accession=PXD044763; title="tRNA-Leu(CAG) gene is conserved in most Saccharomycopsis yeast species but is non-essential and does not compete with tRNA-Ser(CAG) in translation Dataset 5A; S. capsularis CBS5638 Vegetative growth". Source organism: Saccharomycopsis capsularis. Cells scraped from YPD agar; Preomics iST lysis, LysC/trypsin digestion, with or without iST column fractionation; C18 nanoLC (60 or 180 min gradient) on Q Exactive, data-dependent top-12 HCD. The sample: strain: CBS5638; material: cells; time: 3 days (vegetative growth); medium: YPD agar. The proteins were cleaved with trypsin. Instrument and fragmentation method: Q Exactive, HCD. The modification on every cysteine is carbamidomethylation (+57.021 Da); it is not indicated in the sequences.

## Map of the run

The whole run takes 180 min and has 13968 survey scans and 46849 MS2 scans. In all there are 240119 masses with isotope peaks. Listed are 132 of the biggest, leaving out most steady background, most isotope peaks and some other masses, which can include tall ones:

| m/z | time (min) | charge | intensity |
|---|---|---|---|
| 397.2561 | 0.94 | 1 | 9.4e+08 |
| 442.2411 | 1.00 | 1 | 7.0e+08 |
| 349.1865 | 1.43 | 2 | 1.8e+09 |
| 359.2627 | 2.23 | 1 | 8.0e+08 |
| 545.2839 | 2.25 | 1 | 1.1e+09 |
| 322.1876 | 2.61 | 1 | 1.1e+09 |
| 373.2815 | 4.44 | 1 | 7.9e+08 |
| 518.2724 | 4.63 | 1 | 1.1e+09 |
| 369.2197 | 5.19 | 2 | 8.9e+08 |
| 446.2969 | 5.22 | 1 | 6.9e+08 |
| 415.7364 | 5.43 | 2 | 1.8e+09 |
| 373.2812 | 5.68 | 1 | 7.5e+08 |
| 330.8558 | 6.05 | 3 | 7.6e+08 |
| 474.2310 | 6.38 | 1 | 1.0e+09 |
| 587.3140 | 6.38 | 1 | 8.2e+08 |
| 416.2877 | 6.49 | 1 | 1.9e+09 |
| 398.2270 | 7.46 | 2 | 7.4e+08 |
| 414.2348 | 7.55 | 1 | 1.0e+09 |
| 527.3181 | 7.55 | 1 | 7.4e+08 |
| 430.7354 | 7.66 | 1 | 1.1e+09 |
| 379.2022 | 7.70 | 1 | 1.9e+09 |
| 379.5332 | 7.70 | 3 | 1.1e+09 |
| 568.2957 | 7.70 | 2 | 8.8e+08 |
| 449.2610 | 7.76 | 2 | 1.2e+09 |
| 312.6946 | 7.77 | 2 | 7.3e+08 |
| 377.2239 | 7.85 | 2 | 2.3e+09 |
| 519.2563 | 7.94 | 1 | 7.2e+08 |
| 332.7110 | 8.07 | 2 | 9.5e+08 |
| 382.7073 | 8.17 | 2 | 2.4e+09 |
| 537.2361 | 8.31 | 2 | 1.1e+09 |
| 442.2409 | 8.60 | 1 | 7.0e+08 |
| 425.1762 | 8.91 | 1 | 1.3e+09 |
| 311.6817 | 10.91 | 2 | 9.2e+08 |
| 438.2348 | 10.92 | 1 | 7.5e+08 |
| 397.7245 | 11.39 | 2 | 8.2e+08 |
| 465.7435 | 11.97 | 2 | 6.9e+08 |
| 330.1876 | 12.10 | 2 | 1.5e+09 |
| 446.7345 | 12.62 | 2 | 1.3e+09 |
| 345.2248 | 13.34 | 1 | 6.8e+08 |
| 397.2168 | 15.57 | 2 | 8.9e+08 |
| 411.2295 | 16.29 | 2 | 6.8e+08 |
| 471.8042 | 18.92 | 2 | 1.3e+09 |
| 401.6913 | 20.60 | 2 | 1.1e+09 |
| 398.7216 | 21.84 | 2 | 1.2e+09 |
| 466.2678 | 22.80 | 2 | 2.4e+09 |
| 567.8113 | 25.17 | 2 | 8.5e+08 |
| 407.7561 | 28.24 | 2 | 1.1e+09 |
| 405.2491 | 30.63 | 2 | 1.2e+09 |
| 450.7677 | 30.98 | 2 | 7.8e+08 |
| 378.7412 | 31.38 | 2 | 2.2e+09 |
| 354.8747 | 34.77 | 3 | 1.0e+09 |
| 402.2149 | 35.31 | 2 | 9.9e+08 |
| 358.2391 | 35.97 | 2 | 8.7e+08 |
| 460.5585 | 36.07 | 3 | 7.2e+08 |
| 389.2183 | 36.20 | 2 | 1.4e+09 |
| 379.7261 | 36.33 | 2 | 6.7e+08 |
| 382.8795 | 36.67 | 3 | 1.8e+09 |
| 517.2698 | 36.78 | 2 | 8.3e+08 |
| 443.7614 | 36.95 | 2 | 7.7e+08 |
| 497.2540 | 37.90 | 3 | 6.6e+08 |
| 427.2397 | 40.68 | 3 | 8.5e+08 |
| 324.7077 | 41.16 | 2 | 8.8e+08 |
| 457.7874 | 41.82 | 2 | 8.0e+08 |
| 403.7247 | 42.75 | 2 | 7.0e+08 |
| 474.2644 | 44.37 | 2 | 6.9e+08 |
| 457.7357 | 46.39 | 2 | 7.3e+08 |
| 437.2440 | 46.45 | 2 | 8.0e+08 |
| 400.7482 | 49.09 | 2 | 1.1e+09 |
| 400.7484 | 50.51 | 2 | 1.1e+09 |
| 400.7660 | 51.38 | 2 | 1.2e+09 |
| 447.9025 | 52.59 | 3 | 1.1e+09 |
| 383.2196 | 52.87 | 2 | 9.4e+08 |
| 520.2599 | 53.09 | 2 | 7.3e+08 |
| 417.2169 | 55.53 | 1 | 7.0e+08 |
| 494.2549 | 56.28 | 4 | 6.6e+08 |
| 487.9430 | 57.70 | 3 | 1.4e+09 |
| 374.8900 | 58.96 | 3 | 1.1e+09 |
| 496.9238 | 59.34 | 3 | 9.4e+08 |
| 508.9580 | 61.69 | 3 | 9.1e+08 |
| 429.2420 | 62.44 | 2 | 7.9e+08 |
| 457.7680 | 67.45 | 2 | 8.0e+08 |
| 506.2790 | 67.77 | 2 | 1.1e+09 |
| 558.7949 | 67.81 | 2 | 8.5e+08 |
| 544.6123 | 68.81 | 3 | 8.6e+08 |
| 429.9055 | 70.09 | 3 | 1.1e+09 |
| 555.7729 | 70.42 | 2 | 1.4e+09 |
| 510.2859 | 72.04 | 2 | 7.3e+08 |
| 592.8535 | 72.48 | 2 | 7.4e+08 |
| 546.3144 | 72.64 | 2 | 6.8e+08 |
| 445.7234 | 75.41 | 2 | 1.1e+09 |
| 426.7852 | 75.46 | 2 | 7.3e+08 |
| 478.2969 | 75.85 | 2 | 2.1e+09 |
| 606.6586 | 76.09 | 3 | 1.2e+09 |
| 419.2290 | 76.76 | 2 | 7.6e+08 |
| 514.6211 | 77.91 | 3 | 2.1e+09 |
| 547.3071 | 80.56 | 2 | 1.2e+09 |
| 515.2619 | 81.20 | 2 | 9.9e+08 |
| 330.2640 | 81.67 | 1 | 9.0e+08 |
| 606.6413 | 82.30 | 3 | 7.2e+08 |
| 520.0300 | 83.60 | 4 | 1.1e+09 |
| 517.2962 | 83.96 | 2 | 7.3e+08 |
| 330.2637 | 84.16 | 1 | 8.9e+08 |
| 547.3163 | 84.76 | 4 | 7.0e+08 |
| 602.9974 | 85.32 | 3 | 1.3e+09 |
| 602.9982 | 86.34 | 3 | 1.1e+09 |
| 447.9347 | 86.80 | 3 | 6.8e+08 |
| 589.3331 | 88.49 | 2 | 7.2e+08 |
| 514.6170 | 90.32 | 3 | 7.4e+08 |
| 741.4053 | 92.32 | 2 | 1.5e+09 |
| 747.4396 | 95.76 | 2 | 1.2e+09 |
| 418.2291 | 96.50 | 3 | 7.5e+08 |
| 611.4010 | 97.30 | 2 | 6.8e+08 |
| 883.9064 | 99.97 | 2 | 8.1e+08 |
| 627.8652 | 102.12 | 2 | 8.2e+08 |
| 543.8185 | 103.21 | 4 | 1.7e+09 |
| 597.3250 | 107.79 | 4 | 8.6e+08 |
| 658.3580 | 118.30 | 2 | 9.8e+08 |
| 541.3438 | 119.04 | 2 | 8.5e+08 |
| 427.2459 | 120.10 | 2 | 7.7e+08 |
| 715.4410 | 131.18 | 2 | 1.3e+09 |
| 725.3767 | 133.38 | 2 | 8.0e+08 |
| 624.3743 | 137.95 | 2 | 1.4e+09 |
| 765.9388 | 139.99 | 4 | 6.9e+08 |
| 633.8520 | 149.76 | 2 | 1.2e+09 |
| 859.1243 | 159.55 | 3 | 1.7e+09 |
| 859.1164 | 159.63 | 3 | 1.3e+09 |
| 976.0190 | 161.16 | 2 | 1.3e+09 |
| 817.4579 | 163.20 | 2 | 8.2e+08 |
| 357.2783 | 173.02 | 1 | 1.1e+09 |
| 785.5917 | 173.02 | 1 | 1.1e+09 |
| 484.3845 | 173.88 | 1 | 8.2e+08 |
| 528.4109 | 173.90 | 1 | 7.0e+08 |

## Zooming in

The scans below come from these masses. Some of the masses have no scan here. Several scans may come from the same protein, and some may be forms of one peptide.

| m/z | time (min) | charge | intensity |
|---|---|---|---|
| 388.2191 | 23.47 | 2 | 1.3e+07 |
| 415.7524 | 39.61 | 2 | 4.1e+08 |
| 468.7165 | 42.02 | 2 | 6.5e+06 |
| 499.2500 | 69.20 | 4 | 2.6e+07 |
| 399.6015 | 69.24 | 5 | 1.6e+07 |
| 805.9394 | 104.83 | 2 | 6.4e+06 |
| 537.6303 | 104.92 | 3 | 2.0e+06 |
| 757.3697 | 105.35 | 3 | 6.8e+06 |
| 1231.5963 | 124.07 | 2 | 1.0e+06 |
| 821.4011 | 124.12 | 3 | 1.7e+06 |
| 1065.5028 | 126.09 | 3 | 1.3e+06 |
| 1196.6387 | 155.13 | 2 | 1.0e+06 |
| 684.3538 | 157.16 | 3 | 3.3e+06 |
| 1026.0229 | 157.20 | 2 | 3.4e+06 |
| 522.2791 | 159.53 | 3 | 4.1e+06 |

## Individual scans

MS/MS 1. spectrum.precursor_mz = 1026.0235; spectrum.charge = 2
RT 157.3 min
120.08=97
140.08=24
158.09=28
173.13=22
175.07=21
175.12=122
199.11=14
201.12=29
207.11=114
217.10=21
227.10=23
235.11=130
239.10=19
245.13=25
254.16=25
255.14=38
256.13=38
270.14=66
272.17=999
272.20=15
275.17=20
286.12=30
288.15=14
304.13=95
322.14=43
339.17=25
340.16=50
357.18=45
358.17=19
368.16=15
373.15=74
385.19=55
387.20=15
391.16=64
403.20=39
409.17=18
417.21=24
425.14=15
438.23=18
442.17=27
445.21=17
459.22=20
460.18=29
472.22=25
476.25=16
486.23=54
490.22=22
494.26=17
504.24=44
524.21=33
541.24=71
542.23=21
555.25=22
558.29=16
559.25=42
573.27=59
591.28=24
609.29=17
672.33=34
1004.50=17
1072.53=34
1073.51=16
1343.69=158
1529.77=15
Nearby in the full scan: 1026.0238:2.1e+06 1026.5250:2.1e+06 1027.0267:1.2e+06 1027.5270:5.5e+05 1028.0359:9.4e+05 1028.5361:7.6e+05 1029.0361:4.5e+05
Rank 1: SFSSLSVPELTQQLFDPR 0.99
From: Tubulin beta chain (Q9HGV8, Saccharomycopsis capsularis)
Identified fragments: 175.12 [y_1], 272.17 [y_2], 387.20 [y_3], 1004.50 [y_8], 1343.69 [y_11], 235.11 [b_2], 322.14 [b_3], 409.17 [b_4], 609.29 [b_6], 158.09 [y_1-NH3], 254.16 [y_2-H2O], 255.14 [y_2-NH3], 217.10 [b_2-H2O], 304.13 [b_3-H2O], 391.16 [b_4-H2O], 504.24 [b_5-H2O], 591.28 [b_6-H2O], 207.11 [a_2], 173.13 [int(SL-CO)], 175.07 [int(SS)], 199.11 [int(PE-CO)], 201.12 [int(SL)], 227.10 [int(PE)], 270.14 [int(SSL-H2O)], 288.15 [int(SSL)], 340.16 [int(TQQ-H2O)], 358.17 [int(TQQ)], 120.08 [imm. F]

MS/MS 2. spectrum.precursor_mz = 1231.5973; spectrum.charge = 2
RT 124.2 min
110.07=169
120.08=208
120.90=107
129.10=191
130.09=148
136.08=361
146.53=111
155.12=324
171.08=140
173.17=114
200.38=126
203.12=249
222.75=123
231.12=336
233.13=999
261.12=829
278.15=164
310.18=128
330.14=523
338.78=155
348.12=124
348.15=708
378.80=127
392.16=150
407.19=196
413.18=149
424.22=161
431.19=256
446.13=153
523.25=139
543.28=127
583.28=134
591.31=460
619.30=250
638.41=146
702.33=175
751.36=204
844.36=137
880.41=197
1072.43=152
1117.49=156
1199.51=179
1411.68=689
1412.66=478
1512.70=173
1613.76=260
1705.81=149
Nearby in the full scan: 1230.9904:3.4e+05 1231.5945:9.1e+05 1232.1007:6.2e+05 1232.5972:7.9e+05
Rank 1: VMPYSTGLTTPLSSFEAQQNYK 0.90
From: Isoleucine--tRNA ligase, cytoplasmic (DASC09_033390, A0AAV5QNI8, Saccharomycopsis crataegensis)
Identified fragments: 310.18 [y_2], 424.22 [y_3], 880.41 [y_7], 1411.68 [y_12], 1512.70 [y_13], 1613.76 [y_14], 231.12 [b_2], 129.10 [y_1-H2O], 130.09 [y_1-NH3], 407.19 [y_3-NH3], 203.12 [a_2], 330.14 [int(PYS-H2O)], 348.15 [int(PYS)], 392.16 [int(MPY)], 619.30 [int(PYSTGL)], 120.08 [imm. F], 136.08 [imm. Y]

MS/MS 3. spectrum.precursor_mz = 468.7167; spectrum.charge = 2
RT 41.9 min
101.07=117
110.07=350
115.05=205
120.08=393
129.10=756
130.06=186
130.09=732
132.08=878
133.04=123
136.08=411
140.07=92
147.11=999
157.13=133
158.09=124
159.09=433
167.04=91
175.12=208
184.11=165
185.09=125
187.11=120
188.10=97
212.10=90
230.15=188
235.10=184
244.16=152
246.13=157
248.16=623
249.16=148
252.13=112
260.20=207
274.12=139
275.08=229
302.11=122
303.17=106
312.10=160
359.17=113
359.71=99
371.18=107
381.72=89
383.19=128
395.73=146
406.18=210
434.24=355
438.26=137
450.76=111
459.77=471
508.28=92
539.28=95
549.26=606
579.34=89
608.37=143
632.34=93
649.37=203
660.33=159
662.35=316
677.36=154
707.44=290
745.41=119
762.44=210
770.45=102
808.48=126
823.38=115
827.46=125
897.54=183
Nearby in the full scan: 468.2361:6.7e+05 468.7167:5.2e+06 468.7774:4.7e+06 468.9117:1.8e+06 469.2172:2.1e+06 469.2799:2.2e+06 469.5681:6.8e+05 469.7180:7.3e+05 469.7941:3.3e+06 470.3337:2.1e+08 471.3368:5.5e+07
Rank 1: NCIDWTK 0.98
From: Aha1 protein (DASC09_048800, A0AAV5QRL6, Saccharomycopsis crataegensis)
Identified fragments: 147.11 [y_1], 248.16 [y_2], 434.24 [y_3], 549.26 [y_4], 662.35 [y_5], 275.08 [b_2], 129.10 [y_1-H2O], 130.09 [y_1-NH3], 230.15 [y_2-H2O], 133.04 [imm. C(cam)], 159.09 [imm. W]

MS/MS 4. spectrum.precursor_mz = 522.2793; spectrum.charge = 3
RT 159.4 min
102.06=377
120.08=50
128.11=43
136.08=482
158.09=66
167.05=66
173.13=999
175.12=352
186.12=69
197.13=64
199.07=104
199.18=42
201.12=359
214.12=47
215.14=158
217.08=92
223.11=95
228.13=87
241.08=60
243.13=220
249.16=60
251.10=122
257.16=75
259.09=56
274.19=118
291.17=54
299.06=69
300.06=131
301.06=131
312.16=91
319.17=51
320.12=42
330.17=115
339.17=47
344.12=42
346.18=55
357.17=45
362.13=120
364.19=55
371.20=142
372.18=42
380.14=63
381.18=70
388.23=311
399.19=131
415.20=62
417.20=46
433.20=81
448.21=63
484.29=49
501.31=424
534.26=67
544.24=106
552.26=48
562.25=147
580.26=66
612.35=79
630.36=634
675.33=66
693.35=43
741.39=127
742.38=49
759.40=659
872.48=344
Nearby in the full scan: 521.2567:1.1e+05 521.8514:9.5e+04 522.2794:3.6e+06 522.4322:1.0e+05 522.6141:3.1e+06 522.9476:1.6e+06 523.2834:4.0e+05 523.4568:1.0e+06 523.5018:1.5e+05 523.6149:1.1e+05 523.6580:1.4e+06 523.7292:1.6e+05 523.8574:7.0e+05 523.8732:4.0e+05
Rank 1: SLESYILEELNVR 0.99
From: Isoleucine--tRNA ligase, cytoplasmic (DASC09_033390, A0AAV5QNI8, Saccharomycopsis crataegensis)
Identified fragments: 175.12 [y_1], 274.19 [y_2], 388.23 [y_3], 501.31 [y_4], 630.36 [y_5], 759.40 [y_6], 872.48 [y_7], 201.12 [b_2], 330.17 [b_3], 417.20 [b_4], 580.26 [b_5], 693.35 [b_6], 158.09 [y_1-NH3], 257.16 [y_2-NH3], 371.20 [y_3-NH3], 484.29 [y_4-NH3], 612.35 [y_5-H2O], 741.39 [y_6-H2O], 742.38 [y_6-NH3], 312.16 [b_3-H2O], 399.19 [b_4-H2O], 562.25 [b_5-H2O], 675.33 [b_6-H2O], 173.13 [a_2], 552.26 [a_5], 186.12 [int(NV-CO)], 199.07 [int(ES-H2O)], 214.12 [int(NV)], 215.14 [int(LE-CO)], 217.08 [int(ES)], 223.11 [int(SY-CO)], 228.13 [int(LN)], 241.08 [int(EE-H2O)], 243.13 [int(LE)], 251.10 [int(SY)], 259.09 [int(EE)], 339.17 [int(ELN-H2O)], 346.18 [int(SYI-H2O)], 357.17 [int(ELN)], 362.13 [int(ESY-H2O)], 364.19 [int(SYI)], 372.18 [int(LEE)], 380.14 [int(ESY)], 102.06 [imm. E], 136.08 [imm. Y]

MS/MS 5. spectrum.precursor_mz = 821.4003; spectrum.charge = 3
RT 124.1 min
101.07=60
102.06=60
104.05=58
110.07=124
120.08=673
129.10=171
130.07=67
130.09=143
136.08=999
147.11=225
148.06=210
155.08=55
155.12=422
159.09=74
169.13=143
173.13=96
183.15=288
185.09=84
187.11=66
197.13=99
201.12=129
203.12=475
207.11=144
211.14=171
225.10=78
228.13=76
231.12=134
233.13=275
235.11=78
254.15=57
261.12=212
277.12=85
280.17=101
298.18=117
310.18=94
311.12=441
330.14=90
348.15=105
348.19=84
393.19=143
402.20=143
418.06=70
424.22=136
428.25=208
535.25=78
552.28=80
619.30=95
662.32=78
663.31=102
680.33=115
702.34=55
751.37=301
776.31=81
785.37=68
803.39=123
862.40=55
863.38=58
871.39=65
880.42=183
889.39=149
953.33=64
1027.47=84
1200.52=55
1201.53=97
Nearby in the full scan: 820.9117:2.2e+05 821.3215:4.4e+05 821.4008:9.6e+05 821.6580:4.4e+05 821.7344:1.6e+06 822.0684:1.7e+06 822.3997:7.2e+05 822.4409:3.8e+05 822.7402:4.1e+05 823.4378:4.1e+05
The same neutral mass as scan 2, in a different charge state and at about the same time. The peaks in common include scan 2's b_2, y_2, y_3 and y_7.
Rank 1: VMPYSTGLTTPLSSFEAQQNYK 0.90
From: Isoleucine--tRNA ligase, cytoplasmic (DASC09_033390, A0AAV5QNI8, Saccharomycopsis crataegensis)
Identified fragments: 147.11 [y_1], 310.18 [y_2], 424.22 [y_3], 552.28 [y_4], 680.33 [y_5], 751.37 [y_6], 880.42 [y_7], 1027.47 [y_8], 1201.53 [y_10], 231.12 [b_2], 129.10 [y_1-H2O], 130.09 [y_1-NH3], 535.25 [y_4-NH3], 663.31 [y_5-NH3], 862.40 [y_7-H2O], 863.38 [y_7-NH3], 203.12 [a_2], 173.13 [int(LS-CO)], 183.15 [int(PL-CO)], 201.12 [int(LS)], 207.11 [int(SF-CO)], 211.14 [int(PL)], 233.13 [int(PY-CO)], 235.11 [int(SF)], 261.12 [int(PY)], 277.12 [int(FE)], 280.17 [int(PLS-H2O)], 298.18 [int(PLS)], 330.14 [int(PYS-H2O)], 348.15 [int(PYS)], 619.30 [int(PYSTGL)], 101.07 [imm. Q], 102.06 [imm. E], 104.05 [imm. M], 120.08 [imm. F], 136.08 [imm. Y]

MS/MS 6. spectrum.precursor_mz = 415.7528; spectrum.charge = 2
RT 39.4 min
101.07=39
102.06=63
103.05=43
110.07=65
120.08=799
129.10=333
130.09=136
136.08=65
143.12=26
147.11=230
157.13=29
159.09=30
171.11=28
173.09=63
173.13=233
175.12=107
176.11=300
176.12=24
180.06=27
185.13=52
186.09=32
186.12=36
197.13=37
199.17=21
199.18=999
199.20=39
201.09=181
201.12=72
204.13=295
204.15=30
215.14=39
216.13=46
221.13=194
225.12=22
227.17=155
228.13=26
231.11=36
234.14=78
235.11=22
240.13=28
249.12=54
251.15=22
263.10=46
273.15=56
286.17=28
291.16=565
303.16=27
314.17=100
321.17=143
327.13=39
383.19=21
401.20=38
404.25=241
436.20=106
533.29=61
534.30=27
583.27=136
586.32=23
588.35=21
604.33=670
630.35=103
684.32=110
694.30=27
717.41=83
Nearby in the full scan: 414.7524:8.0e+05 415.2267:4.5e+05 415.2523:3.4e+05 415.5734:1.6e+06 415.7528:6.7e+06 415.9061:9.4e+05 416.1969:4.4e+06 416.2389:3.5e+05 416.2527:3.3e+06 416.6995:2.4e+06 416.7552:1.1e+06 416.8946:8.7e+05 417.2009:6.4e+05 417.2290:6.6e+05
Rank 1: LIAEISGK 0.99
From: Ribosomal protein P2A (DASC09_031280, A0AAV5QNR6, Saccharomycopsis crataegensis)
Identified fragments: 147.11 [y_1], 204.13 [y_2], 291.16 [y_3], 404.25 [y_4], 533.29 [y_5], 604.33 [y_6], 717.41 [y_7], 227.17 [b_2], 129.10 [y_1-H2O], 130.09 [y_1-NH3], 186.12 [y_2-H2O], 273.15 [y_3-H2O], 586.32 [y_6-H2O], 199.18 [a_2], 157.13 [int(IA-CO)], 173.09 [int(AE-CO)], 173.13 [int(IS-CO)], 185.13 [int(IA)], 201.09 [int(AE)], 201.12 [int(IS)], 314.17 [int(IAE)], 401.20 [int(AEIS)], 102.06 [imm. E]

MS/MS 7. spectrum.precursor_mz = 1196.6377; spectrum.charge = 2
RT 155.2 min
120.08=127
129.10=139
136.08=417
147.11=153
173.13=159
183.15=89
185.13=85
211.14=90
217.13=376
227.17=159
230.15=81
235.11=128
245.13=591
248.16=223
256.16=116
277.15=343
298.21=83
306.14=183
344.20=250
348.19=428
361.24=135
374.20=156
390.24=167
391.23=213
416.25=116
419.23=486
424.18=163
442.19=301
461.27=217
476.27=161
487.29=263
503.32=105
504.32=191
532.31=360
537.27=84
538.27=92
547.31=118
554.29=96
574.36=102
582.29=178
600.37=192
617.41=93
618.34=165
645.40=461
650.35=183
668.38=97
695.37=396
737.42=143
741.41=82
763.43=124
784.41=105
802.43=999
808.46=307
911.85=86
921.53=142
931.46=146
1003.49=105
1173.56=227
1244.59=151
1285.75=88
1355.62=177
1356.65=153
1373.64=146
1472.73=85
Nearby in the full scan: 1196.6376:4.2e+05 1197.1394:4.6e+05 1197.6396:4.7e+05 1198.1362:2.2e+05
Rank 1: YLAAYLLLVQAGNAEPSVADVSK 0.98
From: Ribosomal protein P2A (DASC09_031280, A0AAV5QNR6, Saccharomycopsis crataegensis)
Identified fragments: 147.11 [y_1], 618.34 [y_6], 802.43 [y_8], 931.46 [y_9], 1173.56 [y_12], 1244.59 [y_13], 277.15 [b_2], 348.19 [b_3], 419.23 [b_4], 582.29 [b_5], 695.37 [b_6], 808.46 [b_7], 921.53 [b_8], 129.10 [y_1-H2O], 784.41 [y_8-H2O], 1355.62 [y_14-NH3], 391.23 [a_4], 554.29 [a_5], 256.16 [int(LAA)], 306.14 [int(AAY)], 390.24 [int(YLL)], 461.27 [int(AYLL)], 503.32 [int(YLLL)], 136.08 [imm. Y]

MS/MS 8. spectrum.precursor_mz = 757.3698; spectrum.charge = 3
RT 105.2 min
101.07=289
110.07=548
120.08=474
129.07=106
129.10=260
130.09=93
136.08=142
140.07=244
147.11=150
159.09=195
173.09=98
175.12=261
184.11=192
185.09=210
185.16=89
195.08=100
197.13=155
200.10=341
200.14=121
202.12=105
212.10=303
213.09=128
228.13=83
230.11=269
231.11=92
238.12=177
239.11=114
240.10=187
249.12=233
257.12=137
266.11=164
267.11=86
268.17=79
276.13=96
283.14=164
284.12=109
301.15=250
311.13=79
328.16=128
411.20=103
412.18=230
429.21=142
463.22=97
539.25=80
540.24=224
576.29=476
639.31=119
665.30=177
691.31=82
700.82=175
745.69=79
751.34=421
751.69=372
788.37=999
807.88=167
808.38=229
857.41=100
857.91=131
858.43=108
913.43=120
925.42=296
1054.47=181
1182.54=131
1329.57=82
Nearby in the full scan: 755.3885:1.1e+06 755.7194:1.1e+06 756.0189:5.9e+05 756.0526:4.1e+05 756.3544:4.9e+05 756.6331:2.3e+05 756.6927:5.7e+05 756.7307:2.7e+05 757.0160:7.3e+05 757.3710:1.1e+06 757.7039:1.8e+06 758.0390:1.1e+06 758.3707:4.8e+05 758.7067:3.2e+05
Rank 1: QTAQQVLTAFQEHPDSWQR 0.99
From: Exportin (DASC09_057780, A0AAV5QUM4, Saccharomycopsis crataegensis)
Identified fragments: 175.12 [y_1], 576.29 [y_4], 691.31 [y_5], 788.37 [y_6], 925.42 [y_7], 463.22 [y_7 2+], 1054.47 [y_8], 1182.54 [y_9], 665.30 [y_10 2+], 700.82 [y_11 2+], 751.34 [y_12 2+], 807.88 [y_13 2+], 857.41 [y_14 2+], 230.11 [b_2], 301.15 [b_3], 429.21 [b_4], 212.10 [b_2-H2O], 213.09 [b_2-NH3], 283.14 [b_3-H2O], 284.12 [b_3-NH3], 411.20 [b_4-H2O], 412.18 [b_4-NH3], 539.25 [b_5-H2O], 540.24 [b_5-NH3], 639.31 [b_6-NH3], 101.07 [a_1], 202.12 [a_2], 751.69 [parent-NH3 3+], 173.09 [int(TA)], 200.10 [int(AQ)], 200.14 [int(QV-CO)], 228.13 [int(QV)], 257.12 [int(QQ)], 276.13 [int(FQ)], 328.16 [int(AQQ)], 110.07 [imm. H], 120.08 [imm. F], 159.09 [imm. W], 808.38 [y_13 2+ isotope], 857.91 [y_14 2+ isotope]

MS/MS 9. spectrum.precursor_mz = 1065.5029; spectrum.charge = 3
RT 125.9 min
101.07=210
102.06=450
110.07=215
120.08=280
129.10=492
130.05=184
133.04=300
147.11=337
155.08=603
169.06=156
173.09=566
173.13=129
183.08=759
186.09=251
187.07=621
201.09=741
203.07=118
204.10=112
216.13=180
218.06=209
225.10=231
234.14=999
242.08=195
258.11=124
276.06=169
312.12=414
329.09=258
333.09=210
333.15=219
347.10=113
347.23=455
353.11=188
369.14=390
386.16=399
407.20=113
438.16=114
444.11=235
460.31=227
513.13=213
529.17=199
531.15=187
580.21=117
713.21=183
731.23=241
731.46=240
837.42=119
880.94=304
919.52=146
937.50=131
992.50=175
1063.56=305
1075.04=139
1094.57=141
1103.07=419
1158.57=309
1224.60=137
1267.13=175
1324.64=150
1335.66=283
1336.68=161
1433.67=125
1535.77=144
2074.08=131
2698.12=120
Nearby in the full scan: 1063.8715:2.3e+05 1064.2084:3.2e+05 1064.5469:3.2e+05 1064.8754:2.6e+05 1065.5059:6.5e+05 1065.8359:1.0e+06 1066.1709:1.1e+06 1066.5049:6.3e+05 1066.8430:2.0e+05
Rank 1: EAEGCDSLQGFQISHSLGGGTGSGMGTLLISK 0.90
From: Tubulin beta chain (Q9HGV8, Saccharomycopsis capsularis)
Identified fragments: 147.11 [y_1], 234.14 [y_2], 347.23 [y_3], 460.31 [y_4], 731.46 [y_7], 919.52 [y_9], 1063.56 [y_11], 1103.07 [y_23 2+], 201.09 [b_2], 129.10 [y_1-H2O], 216.13 [y_2-H2O], 992.50 [y_21-NH3 2+], 1094.57 [y_23-NH3 2+], 1158.57 [y_24-NH3 2+], 183.08 [b_2-H2O], 312.12 [b_3-H2O], 369.14 [b_4-H2O], 529.17 [b_5-H2O], 731.23 [b_7-H2O], 102.06 [a_1], 173.09 [a_2], 169.06 [int(EG-H2O)], 186.09 [int(QG)], 187.07 [int(EG)], 203.07 [int(DS)], 218.06 [int(GC)], 225.10 [int(SH)], 258.11 [int(AEG)], 276.06 [int(CD)], 329.09 [int(EGC-H2O)], 333.09 [int(GCD)], 333.15 [int(QGF)], 347.10 [int(EGC)], 101.07 [imm. Q], 110.07 [imm. H], 120.08 [imm. F], 133.04 [imm. C(cam)]

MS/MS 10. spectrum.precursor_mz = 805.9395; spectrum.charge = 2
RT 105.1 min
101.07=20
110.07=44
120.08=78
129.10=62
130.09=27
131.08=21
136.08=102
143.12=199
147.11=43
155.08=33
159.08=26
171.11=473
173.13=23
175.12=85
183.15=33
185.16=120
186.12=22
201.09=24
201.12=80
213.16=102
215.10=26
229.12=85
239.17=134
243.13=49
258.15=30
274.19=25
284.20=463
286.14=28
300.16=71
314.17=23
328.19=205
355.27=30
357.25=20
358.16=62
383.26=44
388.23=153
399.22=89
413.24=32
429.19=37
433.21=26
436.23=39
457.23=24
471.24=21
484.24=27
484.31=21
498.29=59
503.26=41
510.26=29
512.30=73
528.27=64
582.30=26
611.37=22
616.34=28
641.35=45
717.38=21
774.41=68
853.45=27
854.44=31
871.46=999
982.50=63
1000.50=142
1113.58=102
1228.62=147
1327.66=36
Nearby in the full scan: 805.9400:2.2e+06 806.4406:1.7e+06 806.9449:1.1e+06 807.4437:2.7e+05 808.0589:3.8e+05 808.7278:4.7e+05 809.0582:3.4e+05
Rank 1: AVLVDLEPGTIDNVR 0.99
From: Tubulin beta chain (Q9HGV8, Saccharomycopsis capsularis)
Identified fragments: 175.12 [y_1], 274.19 [y_2], 388.23 [y_3], 503.26 [y_4], 616.34 [y_5], 717.38 [y_6], 774.41 [y_7], 871.46 [y_8], 436.23 [y_8 2+], 1000.50 [y_9], 1113.58 [y_10], 1228.62 [y_11], 171.11 [b_2], 284.20 [b_3], 383.26 [b_4], 498.29 [b_5], 853.45 [y_8-H2O], 854.44 [y_8-NH3], 982.50 [y_9-H2O], 143.12 [a_2], 355.27 [a_4], 131.08 [int(GT-CO)], 155.08 [int(PG)], 159.08 [int(GT)], 185.16 [int(VL-CO)], 201.12 [int(DL-CO)], 213.16 [int(VL)], 215.10 [int(VD)], 229.12 [int(DL)], 243.13 [int(LE)], 328.19 [int(LVD)], 358.16 [int(DLE)], 457.23 [int(VDLE)], 484.24 [int(PGTID)]

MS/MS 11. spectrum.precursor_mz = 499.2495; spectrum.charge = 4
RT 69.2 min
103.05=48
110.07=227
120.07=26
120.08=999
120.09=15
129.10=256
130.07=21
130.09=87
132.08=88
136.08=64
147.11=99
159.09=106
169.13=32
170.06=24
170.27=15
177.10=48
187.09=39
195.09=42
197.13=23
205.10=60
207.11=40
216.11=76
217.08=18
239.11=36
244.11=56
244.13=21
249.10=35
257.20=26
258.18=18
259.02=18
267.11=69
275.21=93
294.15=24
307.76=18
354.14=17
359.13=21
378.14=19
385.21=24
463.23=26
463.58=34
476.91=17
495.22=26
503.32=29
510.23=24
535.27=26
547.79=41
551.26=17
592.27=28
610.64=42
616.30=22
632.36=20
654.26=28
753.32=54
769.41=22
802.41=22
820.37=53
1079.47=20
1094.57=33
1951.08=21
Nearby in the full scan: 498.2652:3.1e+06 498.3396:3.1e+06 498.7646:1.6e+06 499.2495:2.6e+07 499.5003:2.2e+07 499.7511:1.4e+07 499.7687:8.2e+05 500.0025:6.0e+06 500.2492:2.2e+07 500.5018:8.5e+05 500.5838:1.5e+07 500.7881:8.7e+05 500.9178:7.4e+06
Rank 1: FGWDTHGVPVEHEIDKK 0.99
From: Isoleucine--tRNA ligase, cytoplasmic (DASC09_033390, A0AAV5QNI8, Saccharomycopsis crataegensis)
Identified fragments: 147.11 [y_1], 275.21 [y_2], 503.32 [y_4], 632.36 [y_5], 769.41 [y_6], 385.21 [y_6 2+], 1094.57 [y_9], 547.79 [y_9 2+], 802.41 [y_14 2+], 535.27 [y_14 3+], 616.30 [y_16 3+], 205.10 [b_2], 129.10 [y_1-H2O], 130.09 [y_1-NH3], 257.20 [y_2-H2O], 258.18 [y_2-NH3], 187.09 [b_2-H2O], 177.10 [a_2], 169.13 [int(VP-CO)], 195.09 [int(HG)], 197.13 [int(VP)], 216.11 [int(GW-CO)], 217.08 [int(DT)], 239.11 [int(TH)], 244.11 [int(GW)], 244.13 [int(DK)], 249.10 [int(EH-H2O)], 267.11 [int(EH)], 294.15 [int(HGV)], 354.14 [int(DTH)], 463.23 [int(PVEH)], 495.22 [int(VEHE)], 592.27 [int(PVEHE)], 110.07 [imm. H], 120.08 [imm. F], 159.09 [imm. W]

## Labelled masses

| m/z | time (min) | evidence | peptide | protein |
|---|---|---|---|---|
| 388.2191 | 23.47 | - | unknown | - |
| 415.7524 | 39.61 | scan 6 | LIAEISGK | Ribosomal protein P2A (A0AAV5QNR6) |
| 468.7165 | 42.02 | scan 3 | NCIDWTK | Aha1 protein (A0AAV5QRL6) |
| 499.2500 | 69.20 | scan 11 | FGWDTHGVPVEHEIDKK | Isoleucine--tRNA ligase, cytoplasmic (A0AAV5QNI8) |
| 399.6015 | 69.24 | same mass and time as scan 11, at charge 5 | FGWDTHGVPVEHEIDKK | Isoleucine--tRNA ligase, cytoplasmic (A0AAV5QNI8) |
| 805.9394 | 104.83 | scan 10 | AVLVDLEPGTIDNVR | Tubulin beta chain (Q9HGV8) |
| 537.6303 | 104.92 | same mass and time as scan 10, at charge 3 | AVLVDLEPGTIDNVR | Tubulin beta chain (Q9HGV8) |
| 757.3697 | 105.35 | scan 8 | QTAQQVLTAFQEHPDSWQR | Exportin (A0AAV5QUM4) |
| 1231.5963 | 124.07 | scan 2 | VMPYSTGLTTPLSSFEAQQNYK | Isoleucine--tRNA ligase, cytoplasmic (A0AAV5QNI8) |
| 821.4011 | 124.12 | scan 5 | VMPYSTGLTTPLSSFEAQQNYK | Isoleucine--tRNA ligase, cytoplasmic (A0AAV5QNI8) |
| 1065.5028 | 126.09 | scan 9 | EAEGCDSLQGFQISHSLGGGTGSGMGTLLISK | Tubulin beta chain (Q9HGV8) |
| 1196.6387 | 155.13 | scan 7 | YLAAYLLLVQAGNAEPSVADVSK | Ribosomal protein P2A (A0AAV5QNR6) |
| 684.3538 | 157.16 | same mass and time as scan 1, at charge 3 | SFSSLSVPELTQQLFDPR | Tubulin beta chain (Q9HGV8) |
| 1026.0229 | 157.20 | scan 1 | SFSSLSVPELTQQLFDPR | Tubulin beta chain (Q9HGV8) |
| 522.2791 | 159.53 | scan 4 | SLESYILEELNVR | Isoleucine--tRNA ligase, cytoplasmic (A0AAV5QNI8) |

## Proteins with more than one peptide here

- Scans 1, 9 and 10: 3 peptides of Tubulin beta chain (Q9HGV8, Saccharomycopsis capsularis). These scans cover residues 47-61, 107-138 and 264-281 of its 350 residues.
- Scans 2, 4, 5 and 11: 3 peptides of Isoleucine--tRNA ligase, cytoplasmic (DASC09_033390, A0AAV5QNI8, Saccharomycopsis crataegensis). These scans cover residues 84-100, 179-200 and 868-880 of its 1074 residues.
- Scans 6 and 7: 2 peptides of Ribosomal protein P2A (DASC09_031280, A0AAV5QNR6, Saccharomycopsis crataegensis). These scans cover residues 3-25 and 42-49 of its 107 residues.